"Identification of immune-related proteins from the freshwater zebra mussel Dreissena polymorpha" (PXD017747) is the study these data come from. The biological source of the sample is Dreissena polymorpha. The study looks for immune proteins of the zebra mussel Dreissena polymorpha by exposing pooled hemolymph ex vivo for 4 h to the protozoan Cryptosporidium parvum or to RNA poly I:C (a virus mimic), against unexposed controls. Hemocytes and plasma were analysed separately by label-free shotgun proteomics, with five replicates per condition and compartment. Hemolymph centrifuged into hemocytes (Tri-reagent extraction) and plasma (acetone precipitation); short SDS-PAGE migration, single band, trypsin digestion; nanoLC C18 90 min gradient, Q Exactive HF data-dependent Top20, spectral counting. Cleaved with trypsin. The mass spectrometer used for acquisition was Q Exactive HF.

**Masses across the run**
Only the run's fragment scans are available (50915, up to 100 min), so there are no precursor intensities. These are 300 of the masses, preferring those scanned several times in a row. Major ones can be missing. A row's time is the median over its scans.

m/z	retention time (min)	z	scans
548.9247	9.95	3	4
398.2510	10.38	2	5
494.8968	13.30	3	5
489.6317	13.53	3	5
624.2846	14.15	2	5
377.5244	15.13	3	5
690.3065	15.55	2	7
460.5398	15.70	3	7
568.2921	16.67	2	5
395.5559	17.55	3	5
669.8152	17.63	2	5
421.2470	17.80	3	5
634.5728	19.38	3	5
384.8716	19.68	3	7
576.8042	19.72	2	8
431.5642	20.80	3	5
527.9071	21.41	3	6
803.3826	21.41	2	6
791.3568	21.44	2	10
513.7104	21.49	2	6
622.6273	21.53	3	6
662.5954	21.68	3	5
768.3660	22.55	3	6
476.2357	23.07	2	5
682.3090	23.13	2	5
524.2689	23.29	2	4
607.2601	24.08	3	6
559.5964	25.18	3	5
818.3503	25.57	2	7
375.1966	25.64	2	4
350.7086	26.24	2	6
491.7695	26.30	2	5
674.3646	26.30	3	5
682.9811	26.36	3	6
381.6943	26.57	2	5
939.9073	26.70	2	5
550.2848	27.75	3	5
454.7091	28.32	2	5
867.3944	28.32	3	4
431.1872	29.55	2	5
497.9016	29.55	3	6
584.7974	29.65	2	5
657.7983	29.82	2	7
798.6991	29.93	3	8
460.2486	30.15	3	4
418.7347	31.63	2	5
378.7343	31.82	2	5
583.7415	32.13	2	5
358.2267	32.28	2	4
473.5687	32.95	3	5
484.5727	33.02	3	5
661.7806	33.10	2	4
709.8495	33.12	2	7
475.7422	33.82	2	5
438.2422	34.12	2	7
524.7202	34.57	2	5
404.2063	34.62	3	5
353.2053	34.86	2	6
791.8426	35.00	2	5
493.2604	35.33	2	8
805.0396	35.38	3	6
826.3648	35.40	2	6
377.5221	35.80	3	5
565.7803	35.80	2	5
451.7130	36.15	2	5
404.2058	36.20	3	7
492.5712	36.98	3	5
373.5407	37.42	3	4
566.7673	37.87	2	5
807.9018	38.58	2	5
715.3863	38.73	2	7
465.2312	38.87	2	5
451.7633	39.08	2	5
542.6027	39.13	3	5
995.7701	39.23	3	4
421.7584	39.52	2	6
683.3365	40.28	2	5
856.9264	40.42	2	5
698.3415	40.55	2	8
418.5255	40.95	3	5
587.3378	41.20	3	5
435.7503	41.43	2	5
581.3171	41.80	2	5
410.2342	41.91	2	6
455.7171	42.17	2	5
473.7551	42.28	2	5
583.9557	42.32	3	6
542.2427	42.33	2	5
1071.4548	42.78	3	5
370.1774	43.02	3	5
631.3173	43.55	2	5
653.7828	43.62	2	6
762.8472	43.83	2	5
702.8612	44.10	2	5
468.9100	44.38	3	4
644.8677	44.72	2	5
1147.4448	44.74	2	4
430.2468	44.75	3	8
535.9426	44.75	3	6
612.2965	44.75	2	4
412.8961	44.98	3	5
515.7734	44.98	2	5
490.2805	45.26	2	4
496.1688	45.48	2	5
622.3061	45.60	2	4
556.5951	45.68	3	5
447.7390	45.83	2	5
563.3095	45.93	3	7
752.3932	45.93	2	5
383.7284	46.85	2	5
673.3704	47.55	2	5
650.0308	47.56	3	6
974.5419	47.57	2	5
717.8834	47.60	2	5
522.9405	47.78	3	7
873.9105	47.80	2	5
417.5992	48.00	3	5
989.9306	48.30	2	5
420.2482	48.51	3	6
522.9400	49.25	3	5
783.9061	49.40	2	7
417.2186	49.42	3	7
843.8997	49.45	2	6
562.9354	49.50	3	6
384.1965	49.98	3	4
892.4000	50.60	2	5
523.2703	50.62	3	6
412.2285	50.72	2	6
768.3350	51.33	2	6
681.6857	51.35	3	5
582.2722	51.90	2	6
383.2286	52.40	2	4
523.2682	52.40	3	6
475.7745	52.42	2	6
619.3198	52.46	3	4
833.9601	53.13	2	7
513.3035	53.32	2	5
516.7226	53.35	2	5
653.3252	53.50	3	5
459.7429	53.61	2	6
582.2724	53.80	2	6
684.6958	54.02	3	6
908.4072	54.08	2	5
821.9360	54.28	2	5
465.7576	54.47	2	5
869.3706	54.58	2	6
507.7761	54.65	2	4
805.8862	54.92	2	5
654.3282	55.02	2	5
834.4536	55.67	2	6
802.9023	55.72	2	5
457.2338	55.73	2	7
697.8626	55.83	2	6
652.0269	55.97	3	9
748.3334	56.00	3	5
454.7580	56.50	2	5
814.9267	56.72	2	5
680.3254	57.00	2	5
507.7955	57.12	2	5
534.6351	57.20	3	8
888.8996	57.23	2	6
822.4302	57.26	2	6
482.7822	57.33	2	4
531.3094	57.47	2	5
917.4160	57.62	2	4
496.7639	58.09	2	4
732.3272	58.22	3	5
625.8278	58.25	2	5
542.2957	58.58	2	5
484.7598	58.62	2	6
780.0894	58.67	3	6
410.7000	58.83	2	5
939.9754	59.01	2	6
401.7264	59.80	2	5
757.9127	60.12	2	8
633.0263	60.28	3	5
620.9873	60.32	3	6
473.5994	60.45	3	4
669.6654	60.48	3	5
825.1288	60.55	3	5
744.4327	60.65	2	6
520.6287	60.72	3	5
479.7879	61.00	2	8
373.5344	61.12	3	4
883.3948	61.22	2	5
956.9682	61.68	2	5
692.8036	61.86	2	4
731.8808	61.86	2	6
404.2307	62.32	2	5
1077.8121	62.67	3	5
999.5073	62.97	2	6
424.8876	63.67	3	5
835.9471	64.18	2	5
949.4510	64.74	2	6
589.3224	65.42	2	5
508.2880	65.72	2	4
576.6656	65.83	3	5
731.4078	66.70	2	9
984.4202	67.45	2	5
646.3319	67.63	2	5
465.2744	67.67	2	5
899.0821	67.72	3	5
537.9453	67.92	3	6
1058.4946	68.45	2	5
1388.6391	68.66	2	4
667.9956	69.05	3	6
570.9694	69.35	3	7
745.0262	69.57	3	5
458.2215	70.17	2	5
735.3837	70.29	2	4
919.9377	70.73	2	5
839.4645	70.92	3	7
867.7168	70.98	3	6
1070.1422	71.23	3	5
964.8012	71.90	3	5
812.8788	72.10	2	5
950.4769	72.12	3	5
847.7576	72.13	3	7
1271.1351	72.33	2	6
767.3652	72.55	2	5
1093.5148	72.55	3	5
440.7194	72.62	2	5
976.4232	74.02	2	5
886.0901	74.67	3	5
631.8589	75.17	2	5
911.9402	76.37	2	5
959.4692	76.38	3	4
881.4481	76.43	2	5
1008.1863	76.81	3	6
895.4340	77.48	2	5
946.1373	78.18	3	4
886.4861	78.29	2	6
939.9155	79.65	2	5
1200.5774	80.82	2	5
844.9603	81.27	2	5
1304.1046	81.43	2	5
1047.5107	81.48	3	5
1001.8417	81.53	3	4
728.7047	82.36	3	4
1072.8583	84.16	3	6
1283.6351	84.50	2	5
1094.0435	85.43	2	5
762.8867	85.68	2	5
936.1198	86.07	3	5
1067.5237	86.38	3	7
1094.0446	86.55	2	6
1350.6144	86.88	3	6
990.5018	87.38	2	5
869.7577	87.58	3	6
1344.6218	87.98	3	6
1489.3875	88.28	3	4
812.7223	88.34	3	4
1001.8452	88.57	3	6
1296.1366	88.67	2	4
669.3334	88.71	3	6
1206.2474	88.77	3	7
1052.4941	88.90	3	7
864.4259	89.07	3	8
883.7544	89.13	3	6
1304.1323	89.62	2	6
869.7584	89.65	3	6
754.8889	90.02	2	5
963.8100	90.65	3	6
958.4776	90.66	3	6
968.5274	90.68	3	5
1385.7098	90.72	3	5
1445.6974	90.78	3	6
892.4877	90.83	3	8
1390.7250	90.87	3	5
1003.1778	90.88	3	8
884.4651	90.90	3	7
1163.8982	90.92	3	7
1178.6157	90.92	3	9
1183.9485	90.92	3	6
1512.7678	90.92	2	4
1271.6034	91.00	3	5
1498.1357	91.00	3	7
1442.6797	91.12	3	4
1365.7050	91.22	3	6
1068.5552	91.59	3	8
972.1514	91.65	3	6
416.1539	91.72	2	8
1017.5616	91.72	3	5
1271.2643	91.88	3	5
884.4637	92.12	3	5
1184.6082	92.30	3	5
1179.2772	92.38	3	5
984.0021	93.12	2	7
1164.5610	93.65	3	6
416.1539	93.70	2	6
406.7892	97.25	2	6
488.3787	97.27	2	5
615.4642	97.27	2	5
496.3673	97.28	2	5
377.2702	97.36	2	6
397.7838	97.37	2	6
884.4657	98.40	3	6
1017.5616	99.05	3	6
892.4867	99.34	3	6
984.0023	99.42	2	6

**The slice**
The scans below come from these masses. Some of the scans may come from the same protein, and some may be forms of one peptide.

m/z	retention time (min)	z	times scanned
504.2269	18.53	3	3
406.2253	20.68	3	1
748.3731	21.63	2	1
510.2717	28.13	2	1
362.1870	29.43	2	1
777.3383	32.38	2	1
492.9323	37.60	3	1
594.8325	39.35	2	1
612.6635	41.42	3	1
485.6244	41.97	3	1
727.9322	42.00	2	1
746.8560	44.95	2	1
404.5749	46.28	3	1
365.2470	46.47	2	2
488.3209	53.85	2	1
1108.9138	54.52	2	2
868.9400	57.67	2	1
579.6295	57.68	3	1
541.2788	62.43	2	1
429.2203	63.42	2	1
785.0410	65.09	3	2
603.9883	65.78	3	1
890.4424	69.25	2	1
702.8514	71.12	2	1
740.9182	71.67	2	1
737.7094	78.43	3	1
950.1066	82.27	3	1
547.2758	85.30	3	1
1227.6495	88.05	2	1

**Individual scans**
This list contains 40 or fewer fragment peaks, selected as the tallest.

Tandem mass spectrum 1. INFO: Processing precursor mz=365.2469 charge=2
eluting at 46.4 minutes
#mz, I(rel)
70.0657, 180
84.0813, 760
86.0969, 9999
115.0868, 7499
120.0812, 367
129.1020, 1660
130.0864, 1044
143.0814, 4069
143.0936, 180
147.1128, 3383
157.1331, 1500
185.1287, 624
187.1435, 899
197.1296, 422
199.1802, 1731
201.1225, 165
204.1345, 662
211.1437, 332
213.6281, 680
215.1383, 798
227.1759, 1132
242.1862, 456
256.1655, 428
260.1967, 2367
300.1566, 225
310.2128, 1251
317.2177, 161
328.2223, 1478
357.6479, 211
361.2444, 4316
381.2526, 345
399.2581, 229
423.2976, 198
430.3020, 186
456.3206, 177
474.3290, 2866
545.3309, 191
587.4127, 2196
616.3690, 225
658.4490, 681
What each peak is: nothing assigned
ID: no peptide assigned

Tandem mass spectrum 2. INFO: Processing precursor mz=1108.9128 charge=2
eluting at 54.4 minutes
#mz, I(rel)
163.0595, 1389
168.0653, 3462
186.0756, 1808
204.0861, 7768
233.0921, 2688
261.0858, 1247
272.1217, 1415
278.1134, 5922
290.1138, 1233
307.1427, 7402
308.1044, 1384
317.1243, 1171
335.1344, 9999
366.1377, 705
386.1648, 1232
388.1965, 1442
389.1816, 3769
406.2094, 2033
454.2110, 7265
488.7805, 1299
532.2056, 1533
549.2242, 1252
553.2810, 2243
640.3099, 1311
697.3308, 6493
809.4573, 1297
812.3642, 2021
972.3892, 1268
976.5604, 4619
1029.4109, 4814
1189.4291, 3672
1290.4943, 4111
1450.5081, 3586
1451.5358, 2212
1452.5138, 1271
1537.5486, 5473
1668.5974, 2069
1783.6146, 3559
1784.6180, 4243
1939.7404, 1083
What each peak is: nothing assigned
ID: unassigned

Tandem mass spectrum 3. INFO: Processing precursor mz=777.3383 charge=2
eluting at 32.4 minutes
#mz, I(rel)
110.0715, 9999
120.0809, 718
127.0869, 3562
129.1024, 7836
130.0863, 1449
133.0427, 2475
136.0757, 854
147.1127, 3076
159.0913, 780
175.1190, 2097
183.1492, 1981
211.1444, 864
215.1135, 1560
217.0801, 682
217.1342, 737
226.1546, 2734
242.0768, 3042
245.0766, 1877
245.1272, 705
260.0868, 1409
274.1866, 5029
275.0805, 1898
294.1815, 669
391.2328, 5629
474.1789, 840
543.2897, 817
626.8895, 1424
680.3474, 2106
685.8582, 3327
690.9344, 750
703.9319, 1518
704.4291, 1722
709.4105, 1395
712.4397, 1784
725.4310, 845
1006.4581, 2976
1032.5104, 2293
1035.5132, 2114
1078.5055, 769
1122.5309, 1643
What each peak is: nothing assigned
ID: unassigned

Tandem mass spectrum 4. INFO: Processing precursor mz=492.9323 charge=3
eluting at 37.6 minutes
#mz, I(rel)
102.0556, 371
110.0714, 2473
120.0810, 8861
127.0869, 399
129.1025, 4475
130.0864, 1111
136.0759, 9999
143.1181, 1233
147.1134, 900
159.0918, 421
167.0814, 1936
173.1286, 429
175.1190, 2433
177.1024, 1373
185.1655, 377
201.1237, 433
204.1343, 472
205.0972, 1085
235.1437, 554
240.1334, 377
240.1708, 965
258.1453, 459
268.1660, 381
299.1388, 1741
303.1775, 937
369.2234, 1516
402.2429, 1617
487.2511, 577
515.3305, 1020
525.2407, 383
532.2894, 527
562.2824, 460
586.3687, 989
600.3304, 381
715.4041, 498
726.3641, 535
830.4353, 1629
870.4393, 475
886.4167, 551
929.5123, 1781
What each peak is:
m/z 175.12: y1
m/z 303.18: y2
m/z 402.24: y3
m/z 515.33: y4
m/z 586.37: y5
m/z 715.40: y6
m/z 830.44: y7
m/z 929.51: y8
m/z 205.10: b2
m/z 177.10: a2
m/z 487.25: parent-17^3+
m/z 102.06: E immonium
m/z 120.08: F immonium
ID: FGSQKVDEALVQR [99%]

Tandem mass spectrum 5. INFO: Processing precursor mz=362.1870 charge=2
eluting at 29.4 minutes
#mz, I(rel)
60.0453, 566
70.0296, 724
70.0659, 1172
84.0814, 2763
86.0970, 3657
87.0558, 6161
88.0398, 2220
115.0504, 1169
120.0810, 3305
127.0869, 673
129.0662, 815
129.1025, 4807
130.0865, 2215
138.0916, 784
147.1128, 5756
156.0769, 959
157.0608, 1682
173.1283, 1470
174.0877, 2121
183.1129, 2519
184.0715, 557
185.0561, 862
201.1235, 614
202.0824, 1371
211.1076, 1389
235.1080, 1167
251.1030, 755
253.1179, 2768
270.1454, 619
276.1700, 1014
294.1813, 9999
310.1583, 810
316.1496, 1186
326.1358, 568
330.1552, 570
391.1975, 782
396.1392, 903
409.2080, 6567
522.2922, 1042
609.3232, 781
What each peak is:
m/z 147.11: y1
m/z 294.18: y2
m/z 409.21: y3
m/z 522.29: y4
m/z 202.08: b3
m/z 129.10: y1-18
m/z 130.09: y1-17
m/z 276.17: y2-18
m/z 391.20: y3-18
m/z 310.16: y6-17^2+
m/z 184.07: b3-18
m/z 60.05: a1
m/z 174.09: a3
m/z 87.06: internal-GG-28
m/z 115.05: internal-GG
m/z 84.08: K-17 immonium
m/z 86.10: L/I immonium
m/z 88.04: D immonium
m/z 120.08: F immonium
ID: SGGIDFK [75%]; else something unlisted [25%]

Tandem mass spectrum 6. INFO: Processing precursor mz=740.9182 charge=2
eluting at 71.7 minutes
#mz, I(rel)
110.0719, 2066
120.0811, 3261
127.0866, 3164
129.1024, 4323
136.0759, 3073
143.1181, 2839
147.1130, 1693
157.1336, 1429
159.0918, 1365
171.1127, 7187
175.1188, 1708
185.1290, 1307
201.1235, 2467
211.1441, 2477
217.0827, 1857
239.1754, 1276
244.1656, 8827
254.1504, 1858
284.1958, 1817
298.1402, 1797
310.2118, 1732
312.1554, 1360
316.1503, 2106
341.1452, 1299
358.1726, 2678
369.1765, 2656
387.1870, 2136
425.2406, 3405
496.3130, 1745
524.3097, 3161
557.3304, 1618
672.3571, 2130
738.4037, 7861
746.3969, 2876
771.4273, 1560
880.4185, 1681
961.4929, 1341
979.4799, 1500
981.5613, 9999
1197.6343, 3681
What each peak is:
m/z 147.11: y1
m/z 244.17: y2
m/z 557.33: y5
m/z 672.36: y6
m/z 771.43: y7
m/z 981.56: y9
m/z 1197.63: y11
m/z 171.11: b2
m/z 284.20: b3
m/z 129.10: y1-18
m/z 143.12: a2
m/z 310.21: internal-PLV
m/z 312.16: internal-VDP
m/z 425.24: internal-PLVD
m/z 524.31: internal-PLVDV
ID: VAISEPLVDVVDPK [99%]

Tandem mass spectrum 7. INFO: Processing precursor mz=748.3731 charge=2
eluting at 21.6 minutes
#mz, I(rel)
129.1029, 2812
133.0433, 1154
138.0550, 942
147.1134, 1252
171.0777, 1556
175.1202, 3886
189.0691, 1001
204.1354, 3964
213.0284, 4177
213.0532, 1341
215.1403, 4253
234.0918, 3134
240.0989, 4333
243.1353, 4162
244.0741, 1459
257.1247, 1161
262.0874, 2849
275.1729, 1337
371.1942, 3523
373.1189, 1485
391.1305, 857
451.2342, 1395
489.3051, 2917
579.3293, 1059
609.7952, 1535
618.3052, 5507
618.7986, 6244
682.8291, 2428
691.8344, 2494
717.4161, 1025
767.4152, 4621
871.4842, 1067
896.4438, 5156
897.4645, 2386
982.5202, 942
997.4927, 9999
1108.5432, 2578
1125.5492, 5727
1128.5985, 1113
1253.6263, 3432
What each peak is:
m/z 175.12: y1
m/z 451.23: y3
m/z 579.33: y4
m/z 767.42: y6
m/z 896.44: y7
m/z 997.49: y8
m/z 1125.55: y9
m/z 1253.63: y10
m/z 691.83: y11^2+
m/z 243.14: b2
m/z 371.19: b3
m/z 1108.54: y9-17
m/z 618.31: y10-18^2+
m/z 618.80: y10-17^2+
m/z 682.83: y11-18^2+
m/z 215.14: a2
m/z 257.12: internal-QQ
ID: IEQQTESTKFER [99%]

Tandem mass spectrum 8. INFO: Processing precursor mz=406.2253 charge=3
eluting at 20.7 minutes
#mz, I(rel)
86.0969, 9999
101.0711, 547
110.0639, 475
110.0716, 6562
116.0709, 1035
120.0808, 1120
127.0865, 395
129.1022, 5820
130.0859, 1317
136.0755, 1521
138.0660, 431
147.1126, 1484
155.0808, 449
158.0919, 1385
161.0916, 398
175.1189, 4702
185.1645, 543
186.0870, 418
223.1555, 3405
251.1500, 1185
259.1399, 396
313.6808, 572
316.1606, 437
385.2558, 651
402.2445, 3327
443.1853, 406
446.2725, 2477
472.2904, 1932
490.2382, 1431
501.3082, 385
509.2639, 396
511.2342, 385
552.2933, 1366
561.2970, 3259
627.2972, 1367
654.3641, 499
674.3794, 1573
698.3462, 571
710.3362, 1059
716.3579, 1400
What each peak is: nothing assigned
ID: no reliable match

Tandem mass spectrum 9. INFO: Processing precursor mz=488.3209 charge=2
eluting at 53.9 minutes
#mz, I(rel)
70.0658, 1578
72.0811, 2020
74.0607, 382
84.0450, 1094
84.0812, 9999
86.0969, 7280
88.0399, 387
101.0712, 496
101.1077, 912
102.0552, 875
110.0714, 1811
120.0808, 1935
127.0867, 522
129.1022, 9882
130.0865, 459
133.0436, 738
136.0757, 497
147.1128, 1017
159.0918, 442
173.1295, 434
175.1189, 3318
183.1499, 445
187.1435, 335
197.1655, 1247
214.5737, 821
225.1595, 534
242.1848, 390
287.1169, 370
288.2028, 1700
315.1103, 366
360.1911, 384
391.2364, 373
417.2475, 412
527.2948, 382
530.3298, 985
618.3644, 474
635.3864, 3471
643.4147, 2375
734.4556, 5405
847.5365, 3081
What each peak is:
m/z 175.12: y1
m/z 288.20: y2
m/z 635.39: y5
m/z 734.46: y6
m/z 847.54: y7
m/z 242.18: b2
m/z 618.36: y5-17
m/z 225.16: b2-17
m/z 101.11: a1
m/z 72.08: V immonium
m/z 84.08: K-17 immonium
m/z 86.10: L/I immonium
m/z 120.08: F immonium
ID: KLVFSIIR [90%]

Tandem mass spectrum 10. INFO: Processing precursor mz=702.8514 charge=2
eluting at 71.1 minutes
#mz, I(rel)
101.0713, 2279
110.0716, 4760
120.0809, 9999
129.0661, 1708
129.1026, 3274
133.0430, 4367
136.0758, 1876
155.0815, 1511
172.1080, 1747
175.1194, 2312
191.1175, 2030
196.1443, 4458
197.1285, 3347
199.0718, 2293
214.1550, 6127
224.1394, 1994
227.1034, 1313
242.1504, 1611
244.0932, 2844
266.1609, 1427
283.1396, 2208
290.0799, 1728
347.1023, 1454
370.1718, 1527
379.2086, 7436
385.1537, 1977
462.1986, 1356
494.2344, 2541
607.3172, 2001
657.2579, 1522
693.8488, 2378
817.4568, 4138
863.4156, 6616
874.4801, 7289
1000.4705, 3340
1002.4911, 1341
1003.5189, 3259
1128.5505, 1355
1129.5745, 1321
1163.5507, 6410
What each peak is:
m/z 175.12: y1
m/z 379.21: y3
m/z 494.23: y4
m/z 607.32: y5
m/z 817.46: y7
m/z 874.48: y8
m/z 1003.52: y9
m/z 1163.55: y10
m/z 242.15: b2
m/z 224.14: b2-18
m/z 385.15: b3-17
m/z 101.07: a1
m/z 214.16: a2
m/z 693.85: parent-18^2+
m/z 155.08: internal-GP
m/z 290.08: internal-C[Carbamidomethyl]E
m/z 347.10: internal-C[Carbamidomethyl]EG
m/z 120.08: F immonium
m/z 133.04: C(cam) immonium
ID: QIC[Carbamidomethyl]EGPLLDFGR [99%]

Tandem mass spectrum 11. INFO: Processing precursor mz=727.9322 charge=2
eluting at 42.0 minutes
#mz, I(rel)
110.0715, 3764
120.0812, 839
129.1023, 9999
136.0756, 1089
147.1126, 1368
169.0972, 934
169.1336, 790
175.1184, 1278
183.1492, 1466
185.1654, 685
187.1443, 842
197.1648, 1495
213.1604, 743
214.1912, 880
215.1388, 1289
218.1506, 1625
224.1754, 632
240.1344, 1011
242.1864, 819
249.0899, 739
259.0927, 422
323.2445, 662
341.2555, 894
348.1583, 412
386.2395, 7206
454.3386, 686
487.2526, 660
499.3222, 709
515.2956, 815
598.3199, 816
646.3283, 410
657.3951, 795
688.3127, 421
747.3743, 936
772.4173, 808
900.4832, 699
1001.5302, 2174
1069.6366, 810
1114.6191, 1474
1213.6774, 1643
What each peak is:
m/z 147.11: y1
m/z 218.15: y2
m/z 386.24: y4
m/z 499.32: y5
m/z 657.40: y7
m/z 772.42: y8
m/z 900.48: y9
m/z 1001.53: y10
m/z 1114.62: y11
m/z 1213.68: y12
m/z 242.19: b2
m/z 341.26: b3
m/z 454.34: b4
m/z 1069.64: b10
m/z 129.10: y1-18
m/z 224.18: b2-18
m/z 323.24: b3-18
m/z 214.19: a2
m/z 169.10: internal-PA
m/z 185.17: internal-IV-28
m/z 187.14: internal-LT-28
m/z 213.16: internal-IV
m/z 215.14: internal-LT
m/z 240.13: internal-PAA
ID: KIVLTQDASLPAAK [99%]

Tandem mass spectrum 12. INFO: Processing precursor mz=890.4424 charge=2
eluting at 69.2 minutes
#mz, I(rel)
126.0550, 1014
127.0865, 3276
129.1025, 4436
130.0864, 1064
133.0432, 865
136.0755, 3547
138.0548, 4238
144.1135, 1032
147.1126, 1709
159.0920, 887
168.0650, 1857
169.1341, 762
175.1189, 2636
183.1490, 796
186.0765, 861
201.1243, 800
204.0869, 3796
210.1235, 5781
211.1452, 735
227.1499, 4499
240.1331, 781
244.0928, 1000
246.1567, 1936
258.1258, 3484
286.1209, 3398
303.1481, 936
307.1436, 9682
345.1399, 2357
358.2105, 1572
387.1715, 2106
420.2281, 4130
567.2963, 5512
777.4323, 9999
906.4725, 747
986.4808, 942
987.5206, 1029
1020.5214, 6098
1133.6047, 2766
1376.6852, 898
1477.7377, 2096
What each peak is:
m/z 147.11: y1
m/z 307.14: y2
m/z 420.23: y3
m/z 567.30: y4
m/z 777.43: y6
m/z 906.47: y7
m/z 1020.52: y8
m/z 1133.60: y9
m/z 1376.69: y11
m/z 1477.74: y12
m/z 303.15: b2
m/z 129.10: y1-18
m/z 130.09: y1-17
m/z 286.12: b2-17
m/z 387.17: b3-17
m/z 144.11: a1
m/z 183.15: internal-PI-28
m/z 211.15: internal-PI
m/z 244.09: internal-DQ
m/z 345.14: internal-TDQ
m/z 358.21: internal-PIF
m/z 133.04: C(cam) immonium
ID: K[Carbamyl]MTDQINEPIFLC[Carbamidomethyl]K [90%]

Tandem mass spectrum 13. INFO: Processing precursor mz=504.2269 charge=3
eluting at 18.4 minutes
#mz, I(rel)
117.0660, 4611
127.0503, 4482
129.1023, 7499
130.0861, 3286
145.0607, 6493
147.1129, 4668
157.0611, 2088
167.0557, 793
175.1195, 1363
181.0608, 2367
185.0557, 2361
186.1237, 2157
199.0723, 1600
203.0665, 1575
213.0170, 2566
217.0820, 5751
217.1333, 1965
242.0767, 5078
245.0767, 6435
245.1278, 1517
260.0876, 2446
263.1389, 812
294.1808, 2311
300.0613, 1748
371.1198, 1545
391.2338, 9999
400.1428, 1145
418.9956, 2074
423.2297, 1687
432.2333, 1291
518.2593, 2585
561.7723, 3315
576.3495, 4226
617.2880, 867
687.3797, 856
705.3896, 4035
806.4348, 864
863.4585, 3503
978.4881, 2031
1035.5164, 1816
What each peak is:
m/z 147.11: y1
m/z 294.18: y2
m/z 391.23: y3
m/z 576.35: y5
m/z 705.39: y6
m/z 806.43: y7
m/z 863.46: y8
m/z 432.23: y8^2+
m/z 978.49: y9
m/z 1035.52: y10
m/z 518.26: y10^2+
m/z 561.77: y11^2+
m/z 145.06: b2
m/z 260.09: b3
m/z 129.10: y1-18
m/z 130.09: y1-17
m/z 687.38: y6-18
m/z 423.23: y8-18^2+
m/z 617.29: y12-18^2+
m/z 127.05: b2-18
m/z 242.08: b3-18
m/z 371.12: b4-18
m/z 117.07: a2
m/z 185.06: internal-SD-18
m/z 186.12: internal-GK
m/z 199.07: internal-ES-18
m/z 203.07: internal-SD
m/z 217.08: internal-ES
m/z 217.13: internal-PF-28
m/z 245.08: internal-DE
m/z 245.13: internal-PF
ID: GSDESGDGTEGKPFK [99%]

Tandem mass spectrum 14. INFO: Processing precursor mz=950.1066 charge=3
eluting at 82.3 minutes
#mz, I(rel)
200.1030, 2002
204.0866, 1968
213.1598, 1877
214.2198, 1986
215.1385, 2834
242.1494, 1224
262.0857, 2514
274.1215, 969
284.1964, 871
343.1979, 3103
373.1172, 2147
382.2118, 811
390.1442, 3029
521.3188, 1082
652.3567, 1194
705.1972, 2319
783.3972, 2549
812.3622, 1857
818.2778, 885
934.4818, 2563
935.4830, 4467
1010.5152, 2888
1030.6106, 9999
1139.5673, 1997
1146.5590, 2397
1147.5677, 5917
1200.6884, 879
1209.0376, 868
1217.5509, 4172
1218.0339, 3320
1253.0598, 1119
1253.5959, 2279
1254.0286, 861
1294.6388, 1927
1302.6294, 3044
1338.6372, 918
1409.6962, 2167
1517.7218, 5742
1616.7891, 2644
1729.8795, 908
What each peak is:
m/z 521.32: y4
m/z 652.36: y5
m/z 783.40: y6
m/z 1139.57: y9
m/z 1302.63: y10
m/z 1517.72: y12
m/z 1616.79: y13
m/z 1729.88: y14
m/z 934.48: y16-18^2+
ID: TQHASC[Carbamidomethyl]DC[Carbamidomethyl]GVIVSQYENLMMAFKR selected as M+3 [90%]

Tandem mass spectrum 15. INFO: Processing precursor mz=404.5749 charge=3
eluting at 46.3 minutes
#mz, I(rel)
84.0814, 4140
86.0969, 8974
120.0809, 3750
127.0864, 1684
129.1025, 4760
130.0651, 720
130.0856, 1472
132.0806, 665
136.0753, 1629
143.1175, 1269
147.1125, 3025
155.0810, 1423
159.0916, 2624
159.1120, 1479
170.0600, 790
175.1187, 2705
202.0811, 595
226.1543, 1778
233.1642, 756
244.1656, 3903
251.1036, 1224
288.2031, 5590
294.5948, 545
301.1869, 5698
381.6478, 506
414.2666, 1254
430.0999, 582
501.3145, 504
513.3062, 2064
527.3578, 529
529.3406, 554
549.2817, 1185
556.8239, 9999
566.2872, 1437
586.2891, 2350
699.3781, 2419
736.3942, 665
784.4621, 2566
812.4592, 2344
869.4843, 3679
What each peak is:
m/z 147.11: y1
m/z 244.17: y2
m/z 301.19: y3
m/z 414.27: y4
m/z 527.36: y5
m/z 513.31: y9^2+
m/z 556.82: y10^2+
m/z 129.10: y1-18
m/z 130.09: y1-17
m/z 226.15: y2-18
m/z 159.11: a2
m/z 127.09: internal-GP-28
m/z 155.08: internal-GP
m/z 202.08: internal-SN
m/z 84.08: K-17 immonium
m/z 86.10: L/I immonium
ID: VSNIRDLIGPK [99%]

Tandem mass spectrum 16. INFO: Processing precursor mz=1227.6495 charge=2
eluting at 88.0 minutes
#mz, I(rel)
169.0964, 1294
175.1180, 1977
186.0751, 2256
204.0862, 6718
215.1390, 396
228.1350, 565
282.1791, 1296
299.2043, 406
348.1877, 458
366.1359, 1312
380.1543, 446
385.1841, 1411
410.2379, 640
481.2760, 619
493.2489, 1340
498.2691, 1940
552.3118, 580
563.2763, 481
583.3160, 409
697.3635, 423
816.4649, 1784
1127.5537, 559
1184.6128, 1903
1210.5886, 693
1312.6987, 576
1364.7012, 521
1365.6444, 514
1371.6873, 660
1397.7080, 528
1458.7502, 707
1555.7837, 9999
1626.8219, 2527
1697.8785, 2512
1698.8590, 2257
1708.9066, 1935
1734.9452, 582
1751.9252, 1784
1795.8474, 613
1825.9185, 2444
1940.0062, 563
What each peak is:
m/z 175.12: y1
m/z 493.25: y4
m/z 816.46: y7
m/z 1371.69: y12
m/z 1458.75: y13
m/z 1555.78: y14
m/z 1626.82: y15
m/z 1697.88: y16
m/z 1825.92: y17
m/z 348.19: b3
m/z 498.27: b5-18
m/z 169.10: internal-PA
m/z 282.18: internal-PAI
m/z 410.24: internal-PAIQ
m/z 481.28: internal-PAIQA
m/z 552.31: internal-PAIQAA
ID: ISFPAIQAAPSFSSSFPLIFNGR [90%]

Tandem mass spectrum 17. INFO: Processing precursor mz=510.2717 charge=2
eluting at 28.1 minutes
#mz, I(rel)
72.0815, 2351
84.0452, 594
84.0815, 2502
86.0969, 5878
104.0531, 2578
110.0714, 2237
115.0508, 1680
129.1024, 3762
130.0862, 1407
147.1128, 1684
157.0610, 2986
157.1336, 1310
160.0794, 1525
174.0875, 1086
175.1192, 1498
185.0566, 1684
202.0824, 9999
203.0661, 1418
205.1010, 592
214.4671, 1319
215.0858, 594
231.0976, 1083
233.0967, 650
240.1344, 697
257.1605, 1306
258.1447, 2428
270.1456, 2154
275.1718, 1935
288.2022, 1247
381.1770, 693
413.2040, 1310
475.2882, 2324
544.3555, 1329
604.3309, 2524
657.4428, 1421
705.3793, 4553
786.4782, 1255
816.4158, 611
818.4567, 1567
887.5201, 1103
What each peak is:
m/z 147.11: y1
m/z 275.17: y2
m/z 475.29: y4
m/z 604.33: y5
m/z 705.38: y6
m/z 818.46: y7
m/z 202.08: b2
m/z 129.10: y1-18
m/z 130.09: y1-17
m/z 257.16: y2-18
m/z 258.14: y2-17
m/z 185.06: b2-17
m/z 174.09: a2
m/z 231.10: internal-TE
m/z 84.05: E-18 immonium
m/z 84.08: K-17 immonium
m/z 86.10: L/I immonium
ID: SNITESIQK [99%]

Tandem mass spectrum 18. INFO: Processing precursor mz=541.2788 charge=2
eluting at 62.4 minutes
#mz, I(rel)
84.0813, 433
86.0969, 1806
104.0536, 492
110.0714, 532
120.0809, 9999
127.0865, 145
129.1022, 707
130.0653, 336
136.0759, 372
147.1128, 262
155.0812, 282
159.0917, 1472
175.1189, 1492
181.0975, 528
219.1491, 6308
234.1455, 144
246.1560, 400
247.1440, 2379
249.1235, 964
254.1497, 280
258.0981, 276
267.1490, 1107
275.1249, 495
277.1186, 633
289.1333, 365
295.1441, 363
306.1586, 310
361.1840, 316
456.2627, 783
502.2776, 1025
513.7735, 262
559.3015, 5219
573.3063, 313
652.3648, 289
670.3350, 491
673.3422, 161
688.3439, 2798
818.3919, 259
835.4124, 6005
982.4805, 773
What each peak is:
m/z 175.12: y1
m/z 306.16: y2
m/z 502.28: y4
m/z 559.30: y5
m/z 688.34: y6
m/z 835.41: y7
m/z 982.48: y8
m/z 247.14: b2
m/z 289.13: y2-17
m/z 670.34: y6-18
m/z 818.39: y7-17
m/z 219.15: a2
m/z 127.09: internal-GP-28
m/z 155.08: internal-GP
m/z 249.12: internal-FE-28
m/z 254.15: internal-GPV
m/z 267.15: internal-FF-28
m/z 277.12: internal-FE
m/z 295.14: internal-FF
m/z 104.05: M immonium
m/z 120.08: F immonium
ID: VFFEGPVMR [99%]

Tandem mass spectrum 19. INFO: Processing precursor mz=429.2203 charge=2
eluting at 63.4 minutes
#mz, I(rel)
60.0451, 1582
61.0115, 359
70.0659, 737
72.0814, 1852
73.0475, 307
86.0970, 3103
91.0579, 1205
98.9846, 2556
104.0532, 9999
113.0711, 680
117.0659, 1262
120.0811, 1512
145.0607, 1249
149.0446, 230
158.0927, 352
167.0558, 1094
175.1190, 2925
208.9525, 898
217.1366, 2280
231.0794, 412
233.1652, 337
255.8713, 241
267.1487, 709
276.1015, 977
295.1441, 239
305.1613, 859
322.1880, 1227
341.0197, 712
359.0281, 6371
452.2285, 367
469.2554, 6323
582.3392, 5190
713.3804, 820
What each peak is:
m/z 175.12: y1
m/z 322.19: y2
m/z 469.26: y3
m/z 582.34: y4
m/z 713.38: y5
m/z 145.06: b2
m/z 276.10: b3
m/z 158.09: y1-17
m/z 305.16: y2-17
m/z 452.23: y3-17
m/z 60.05: a1
m/z 117.07: a2
m/z 267.15: internal-FF-28
m/z 295.14: internal-FF
m/z 86.10: L/I immonium
m/z 104.05: M immonium
m/z 120.08: F immonium
ID: SGMIFFR [99%]

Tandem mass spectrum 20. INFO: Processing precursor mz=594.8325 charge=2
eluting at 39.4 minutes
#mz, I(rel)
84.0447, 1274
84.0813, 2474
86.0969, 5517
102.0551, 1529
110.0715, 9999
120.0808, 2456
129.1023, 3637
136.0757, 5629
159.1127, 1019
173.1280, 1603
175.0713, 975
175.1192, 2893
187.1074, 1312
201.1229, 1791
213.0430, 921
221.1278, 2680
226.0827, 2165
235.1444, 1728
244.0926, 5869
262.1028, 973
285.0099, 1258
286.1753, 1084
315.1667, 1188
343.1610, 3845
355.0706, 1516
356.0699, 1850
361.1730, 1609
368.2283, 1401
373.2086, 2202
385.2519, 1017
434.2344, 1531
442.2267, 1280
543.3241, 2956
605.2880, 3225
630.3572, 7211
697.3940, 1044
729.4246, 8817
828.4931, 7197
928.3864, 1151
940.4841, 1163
What each peak is:
m/z 175.12: y1
m/z 385.25: y3
m/z 543.32: y5
m/z 630.36: y6
m/z 729.42: y7
m/z 828.49: y8
m/z 175.07: b2
m/z 262.10: b3
m/z 361.17: b4
m/z 368.23: y3-17
m/z 244.09: b3-18
m/z 343.16: b4-18
m/z 442.23: b5-18
m/z 159.11: internal-SV-28
m/z 187.11: internal-SV
m/z 286.18: internal-SVV
m/z 373.21: internal-SSVV
m/z 86.10: L/I immonium
ID: SSSVVVSGTPIR [99%]

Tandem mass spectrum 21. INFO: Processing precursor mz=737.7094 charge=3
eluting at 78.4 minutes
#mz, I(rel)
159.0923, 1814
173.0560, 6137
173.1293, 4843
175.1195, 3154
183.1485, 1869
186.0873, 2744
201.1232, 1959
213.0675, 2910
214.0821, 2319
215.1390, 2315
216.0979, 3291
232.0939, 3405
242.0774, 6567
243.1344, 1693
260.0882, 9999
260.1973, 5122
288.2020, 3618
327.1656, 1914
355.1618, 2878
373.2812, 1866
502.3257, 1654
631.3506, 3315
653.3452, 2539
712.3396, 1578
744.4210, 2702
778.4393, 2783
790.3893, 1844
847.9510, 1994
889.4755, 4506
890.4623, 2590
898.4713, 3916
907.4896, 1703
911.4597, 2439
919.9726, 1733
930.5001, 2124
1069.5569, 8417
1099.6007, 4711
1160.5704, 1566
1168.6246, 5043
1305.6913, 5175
What each peak is: nothing assigned
ID: no reliable match

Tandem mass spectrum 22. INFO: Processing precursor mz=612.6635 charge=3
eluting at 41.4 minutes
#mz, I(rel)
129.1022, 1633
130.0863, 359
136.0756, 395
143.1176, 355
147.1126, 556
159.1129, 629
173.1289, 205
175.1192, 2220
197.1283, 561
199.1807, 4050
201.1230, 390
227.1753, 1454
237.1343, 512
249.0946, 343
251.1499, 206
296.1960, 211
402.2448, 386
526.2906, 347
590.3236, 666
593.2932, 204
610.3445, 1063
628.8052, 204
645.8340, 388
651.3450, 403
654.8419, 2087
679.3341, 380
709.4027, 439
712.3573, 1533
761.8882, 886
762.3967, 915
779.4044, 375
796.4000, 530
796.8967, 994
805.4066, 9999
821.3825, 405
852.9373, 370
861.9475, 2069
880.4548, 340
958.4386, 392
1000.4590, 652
What each peak is:
m/z 175.12: y1
m/z 610.34: y5
m/z 526.29: y9^2+
m/z 590.32: y10^2+
m/z 654.84: y11^2+
m/z 712.36: y12^2+
m/z 761.89: y13^2+
m/z 805.41: y14^2+
m/z 861.95: y15^2+
m/z 227.18: b2
m/z 645.83: y11-18^2+
m/z 796.40: y14-18^2+
m/z 796.90: y14-17^2+
m/z 852.94: y15-18^2+
m/z 296.20: b3-18
m/z 199.18: a2
m/z 173.13: internal-LS-28
m/z 201.12: internal-LS
m/z 762.40: y13^2+ M+1
ID: ILSVDEQGLRDNHALR [99%]

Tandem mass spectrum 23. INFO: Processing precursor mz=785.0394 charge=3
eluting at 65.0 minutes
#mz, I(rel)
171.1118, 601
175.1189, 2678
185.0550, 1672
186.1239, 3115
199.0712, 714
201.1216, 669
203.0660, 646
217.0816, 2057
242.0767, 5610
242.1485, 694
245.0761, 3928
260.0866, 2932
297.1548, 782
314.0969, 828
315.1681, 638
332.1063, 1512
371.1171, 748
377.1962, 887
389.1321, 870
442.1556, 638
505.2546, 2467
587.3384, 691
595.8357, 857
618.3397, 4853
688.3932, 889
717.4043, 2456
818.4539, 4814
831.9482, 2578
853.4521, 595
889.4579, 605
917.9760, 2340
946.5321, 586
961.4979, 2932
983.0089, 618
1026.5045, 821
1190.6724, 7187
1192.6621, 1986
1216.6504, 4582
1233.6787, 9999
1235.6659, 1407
What each peak is: nothing assigned
ID: unknown

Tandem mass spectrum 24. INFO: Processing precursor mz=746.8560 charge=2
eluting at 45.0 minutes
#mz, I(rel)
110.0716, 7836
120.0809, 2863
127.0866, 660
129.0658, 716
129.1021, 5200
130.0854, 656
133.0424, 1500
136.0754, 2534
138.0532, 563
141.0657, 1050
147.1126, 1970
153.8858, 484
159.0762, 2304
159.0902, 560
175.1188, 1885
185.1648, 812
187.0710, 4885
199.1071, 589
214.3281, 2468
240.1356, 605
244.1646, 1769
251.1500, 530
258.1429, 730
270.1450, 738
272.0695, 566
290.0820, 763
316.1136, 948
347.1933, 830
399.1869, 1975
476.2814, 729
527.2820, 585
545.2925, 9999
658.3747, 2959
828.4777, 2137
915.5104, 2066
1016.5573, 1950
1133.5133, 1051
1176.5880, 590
What each peak is:
m/z 147.11: y1
m/z 347.19: y3
m/z 545.29: y5
m/z 658.37: y6
m/z 828.48: y8
m/z 915.51: y9
m/z 1016.56: y10
m/z 1176.59: y11
m/z 187.07: b2
m/z 316.11: b3
m/z 129.10: y1-18
m/z 130.09: y1-17
m/z 258.14: y2-18
m/z 527.28: y5-18
m/z 159.08: a2
m/z 199.11: internal-PT
m/z 270.15: internal-PTA
m/z 272.07: internal-EC[Carbamidomethyl]-18
m/z 290.08: internal-EC[Carbamidomethyl]
m/z 399.19: internal-PTAE
m/z 133.04: C(cam) immonium
ID: GEEC[Carbamidomethyl]TSGLLPTAEK selected as M+1 [99%]

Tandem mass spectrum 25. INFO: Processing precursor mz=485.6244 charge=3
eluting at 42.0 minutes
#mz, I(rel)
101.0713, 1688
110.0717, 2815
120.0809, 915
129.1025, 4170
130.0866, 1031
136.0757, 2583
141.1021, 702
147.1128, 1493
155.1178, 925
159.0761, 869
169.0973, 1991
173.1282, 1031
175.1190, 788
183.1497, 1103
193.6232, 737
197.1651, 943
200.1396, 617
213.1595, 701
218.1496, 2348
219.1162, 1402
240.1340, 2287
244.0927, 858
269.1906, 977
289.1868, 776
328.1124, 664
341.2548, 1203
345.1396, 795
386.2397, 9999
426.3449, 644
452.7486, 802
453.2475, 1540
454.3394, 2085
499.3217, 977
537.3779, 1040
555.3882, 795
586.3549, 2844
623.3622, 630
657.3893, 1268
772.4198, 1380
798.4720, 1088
Same neutral mass as scan 11, at another charge and at about the same time. Recurring here: that scan's b3, b4, y1, y2, y4, y5, y7 and y8.
What each peak is:
m/z 147.11: y1
m/z 218.15: y2
m/z 289.19: y3
m/z 386.24: y4
m/z 193.62: y4^2+
m/z 499.32: y5
m/z 586.35: y6
m/z 657.39: y7
m/z 772.42: y8
m/z 341.25: b3
m/z 454.34: b4
m/z 555.39: b5
m/z 798.47: b7
m/z 129.10: y1-18
m/z 130.09: y1-17
m/z 200.14: y2-18
m/z 537.38: b5-18
m/z 269.19: b5-18^2+
m/z 426.34: a4
m/z 141.10: internal-PA-28
m/z 159.08: internal-AS
m/z 169.10: internal-PA
m/z 213.16: internal-IV
m/z 240.13: internal-PAA
m/z 244.09: internal-QD
m/z 345.14: internal-TQD
m/z 101.07: Q immonium
ID: KIVLTQDASLPAAK [99%]

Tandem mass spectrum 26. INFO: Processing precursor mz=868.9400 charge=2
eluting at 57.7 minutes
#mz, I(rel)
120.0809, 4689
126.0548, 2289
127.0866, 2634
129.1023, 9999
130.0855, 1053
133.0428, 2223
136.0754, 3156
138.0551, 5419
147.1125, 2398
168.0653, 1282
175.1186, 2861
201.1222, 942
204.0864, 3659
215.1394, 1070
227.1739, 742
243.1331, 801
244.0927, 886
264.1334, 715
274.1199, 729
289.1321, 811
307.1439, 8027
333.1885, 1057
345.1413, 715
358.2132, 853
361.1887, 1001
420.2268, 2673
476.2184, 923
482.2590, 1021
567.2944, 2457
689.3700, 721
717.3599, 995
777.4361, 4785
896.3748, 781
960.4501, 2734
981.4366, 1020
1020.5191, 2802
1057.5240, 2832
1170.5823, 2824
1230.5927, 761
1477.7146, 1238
Compared with scan 12, the neutral mass is about 43.00 Da lighter. Recurring here: scan 12's y1, y2, y3, y4, y6 and y8.
What each peak is:
m/z 147.11: y1
m/z 307.14: y2
m/z 420.23: y3
m/z 567.29: y4
m/z 777.44: y6
m/z 1020.52: y8
m/z 361.19: b3
m/z 476.22: b4
m/z 717.36: b6
m/z 960.45: b8
m/z 1170.58: b10
m/z 129.10: y1-18
m/z 130.09: y1-17
m/z 289.13: y2-18
m/z 689.37: a6
m/z 244.09: internal-DQ
m/z 274.12: internal-LC[Carbamidomethyl]
m/z 345.14: internal-TDQ
m/z 358.21: internal-PIF
m/z 120.08: F immonium
m/z 133.04: C(cam) immonium
ID: KMTDQINEPIFLC[Carbamidomethyl]K [99%]

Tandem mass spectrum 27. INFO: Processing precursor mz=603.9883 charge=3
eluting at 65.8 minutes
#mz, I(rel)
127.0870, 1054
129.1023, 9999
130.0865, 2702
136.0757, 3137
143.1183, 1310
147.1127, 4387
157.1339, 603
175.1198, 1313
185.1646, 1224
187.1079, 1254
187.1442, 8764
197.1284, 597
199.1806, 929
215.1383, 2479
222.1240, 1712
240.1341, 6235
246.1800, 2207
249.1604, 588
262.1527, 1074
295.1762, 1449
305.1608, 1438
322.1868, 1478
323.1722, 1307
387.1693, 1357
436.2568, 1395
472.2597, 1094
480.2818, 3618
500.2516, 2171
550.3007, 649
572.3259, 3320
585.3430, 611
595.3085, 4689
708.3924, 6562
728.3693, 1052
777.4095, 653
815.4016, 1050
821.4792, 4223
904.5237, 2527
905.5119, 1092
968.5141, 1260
What each peak is: nothing assigned
ID: no confident match

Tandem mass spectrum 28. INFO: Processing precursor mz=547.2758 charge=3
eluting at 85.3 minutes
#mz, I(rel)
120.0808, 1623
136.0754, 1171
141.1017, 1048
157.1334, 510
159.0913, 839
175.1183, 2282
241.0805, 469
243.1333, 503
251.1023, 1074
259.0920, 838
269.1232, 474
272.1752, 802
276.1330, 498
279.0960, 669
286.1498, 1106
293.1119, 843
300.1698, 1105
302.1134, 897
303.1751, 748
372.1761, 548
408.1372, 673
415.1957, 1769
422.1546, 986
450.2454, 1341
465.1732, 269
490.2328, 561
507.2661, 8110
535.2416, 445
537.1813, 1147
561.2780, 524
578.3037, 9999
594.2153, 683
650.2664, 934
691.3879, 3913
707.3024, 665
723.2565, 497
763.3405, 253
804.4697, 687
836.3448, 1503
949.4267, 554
What each peak is:
m/z 175.12: y1
m/z 303.18: y2
m/z 450.25: y3
m/z 507.27: y4
m/z 578.30: y5
m/z 691.39: y6
m/z 804.47: y7
m/z 300.17: b2
m/z 415.20: b3
m/z 707.30: b5
m/z 836.34: b6
m/z 949.43: b7
m/z 286.15: y2-17
m/z 561.28: y5-17
m/z 272.18: a2
m/z 241.08: internal-EE-18
m/z 243.13: internal-EL
m/z 251.10: internal-DY-28
m/z 259.09: internal-EE
m/z 276.13: internal-FQ
m/z 279.10: internal-DY
m/z 293.11: internal-YE
m/z 302.11: internal-WD
m/z 372.18: internal-EEL
m/z 408.14: internal-DYE
m/z 422.15: internal-YEE
m/z 465.17: internal-WDY
m/z 535.24: internal-YEEL
m/z 537.18: internal-DYEE
m/z 594.22: internal-WDYE
m/z 120.08: F immonium
m/z 136.08: Y immonium
m/z 159.09: W immonium
ID: IWDYEELLAGFQR [99%]

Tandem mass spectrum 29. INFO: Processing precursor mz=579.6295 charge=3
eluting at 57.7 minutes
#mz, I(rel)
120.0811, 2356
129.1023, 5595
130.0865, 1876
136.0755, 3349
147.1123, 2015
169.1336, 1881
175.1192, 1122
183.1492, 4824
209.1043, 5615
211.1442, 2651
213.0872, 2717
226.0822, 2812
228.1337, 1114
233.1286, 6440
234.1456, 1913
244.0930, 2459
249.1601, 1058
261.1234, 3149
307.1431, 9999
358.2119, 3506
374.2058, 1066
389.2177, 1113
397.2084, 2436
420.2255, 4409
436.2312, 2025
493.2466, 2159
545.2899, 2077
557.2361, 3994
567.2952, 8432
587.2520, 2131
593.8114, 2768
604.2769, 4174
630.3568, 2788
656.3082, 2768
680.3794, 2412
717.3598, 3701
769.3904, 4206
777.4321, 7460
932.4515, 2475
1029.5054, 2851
Same neutral mass as scan 26, in a different charge state and at about the same time. The peaks in common include scan 26's b6, y1, y2, y3, y4 and y6.
What each peak is:
m/z 147.11: y1
m/z 307.14: y2
m/z 420.23: y3
m/z 567.30: y4
m/z 680.38: y5
m/z 777.43: y6
m/z 389.22: y6^2+
m/z 493.25: y12^3+
m/z 604.28: b5
m/z 717.36: b6
m/z 129.10: y1-18
m/z 130.09: y1-17
m/z 587.25: b5-17
m/z 358.21: internal-PIF
m/z 120.08: F immonium
ID: KMTDQINEPIFLC[Carbamidomethyl]K [99%]

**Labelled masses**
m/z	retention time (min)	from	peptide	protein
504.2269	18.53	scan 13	GSDESGDGTEGKPFK	Asparagine--tRNA ligase, cytoplasmic (A0A9D4QSH3)
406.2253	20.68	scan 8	no label	-
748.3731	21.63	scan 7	IEQQTESTKFER	EF-hand domain-containing protein (A0A9D4GTP7)
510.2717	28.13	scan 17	SNITESIQK	Uncharacterized protein (A0A9D4IUJ2)
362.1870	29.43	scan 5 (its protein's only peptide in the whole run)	SGGIDFK (uncertain)	EF-hand domain-containing protein (A0A9D4LNQ3), if the peptide is right (rests on one peptide)
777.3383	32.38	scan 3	no label	-
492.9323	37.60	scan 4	FGSQKVDEALVQR	Tryptophan--tRNA ligase, cytoplasmic (A0A9D4R5M3)
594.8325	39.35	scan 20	SSSVVVSGTPIR	Fumarylacetoacetase (A0A9D4EQU1)
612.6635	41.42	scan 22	ILSVDEQGLRDNHALR	Fumarylacetoacetase (A0A9D4EQU1)
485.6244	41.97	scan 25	KIVLTQDASLPAAK	Asparagine--tRNA ligase, cytoplasmic (A0A9D4QSH3)
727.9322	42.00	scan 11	KIVLTQDASLPAAK	Asparagine--tRNA ligase, cytoplasmic (A0A9D4QSH3)
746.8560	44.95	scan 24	GEEC[Carbamidomethyl]TSGLLPTAEK selected as M+1	Uncharacterized protein (A0A9D4F405)
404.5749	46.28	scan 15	VSNIRDLIGPK	phenylalanine--tRNA ligase (A0A9D4IIQ1)
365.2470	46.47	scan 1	no label	-
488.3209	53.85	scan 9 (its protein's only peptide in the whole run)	KLVFSIIR	SGTA homodimerisation domain-containing protein (A0A9D3Y5L1) (rests on one peptide)
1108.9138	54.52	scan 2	no label	-
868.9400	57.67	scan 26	KMTDQINEPIFLC[Carbamidomethyl]K	Asparagine--tRNA ligase, cytoplasmic (A0A9D4QSH3)
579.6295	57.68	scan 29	KMTDQINEPIFLC[Carbamidomethyl]K	Asparagine--tRNA ligase, cytoplasmic (A0A9D4QSH3)
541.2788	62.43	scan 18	VFFEGPVMR	Fumarylacetoacetase (A0A9D4EQU1)
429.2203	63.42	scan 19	SGMIFFR	Serine hydroxymethyltransferase (A0A9D4RE75)
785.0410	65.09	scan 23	no label	-
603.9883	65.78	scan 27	no label	-
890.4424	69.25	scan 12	K[Carbamyl]MTDQINEPIFLC[Carbamidomethyl]K	Asparagine--tRNA ligase, cytoplasmic (A0A9D4QSH3)
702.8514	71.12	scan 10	QIC[Carbamidomethyl]EGPLLDFGR	Uncharacterized protein (A0A9D4HEH7)
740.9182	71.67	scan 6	VAISEPLVDVVDPK	type I protein arginine methyltransferase (A0A9D4MKI6)
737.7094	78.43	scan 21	no label	-
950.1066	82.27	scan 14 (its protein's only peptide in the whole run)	TQHASC[Carbamidomethyl]DC[Carbamidomethyl]GVIVSQYENLMMAFKR selected as M+3	Fibrinogen C-terminal domain-containing protein (A0A9D4DT07) (rests on one peptide)
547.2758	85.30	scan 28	IWDYEELLAGFQR	Asparagine--tRNA ligase, cytoplasmic (A0A9D4QSH3)
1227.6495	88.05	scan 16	ISFPAIQAAPSFSSSFPLIFNGR	Tryptophan--tRNA ligase, cytoplasmic (A0A9D4R5M3)

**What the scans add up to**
- Scans 4 and 16: 2 peptides of Tryptophan--tRNA ligase, cytoplasmic (DPMN_097311, A0A9D4R5M3). These scans cover residues 46-58 and 217-239 of its 409 residues.
- Scans 11, 12, 13, 25, 26, 28 and 29: 4 peptides of Asparagine--tRNA ligase, cytoplasmic (DPMN_115453, A0A9D4QSH3). These scans cover residues 23-37, 109-122, 435-448 and 488-500 of its 557 residues.
- Scans 18, 20 and 22: 3 peptides of Fumarylacetoacetase (DPMN_162591, A0A9D4EQU1). These scans cover residues 48-56, 88-103 and 163-174 of its 418 residues.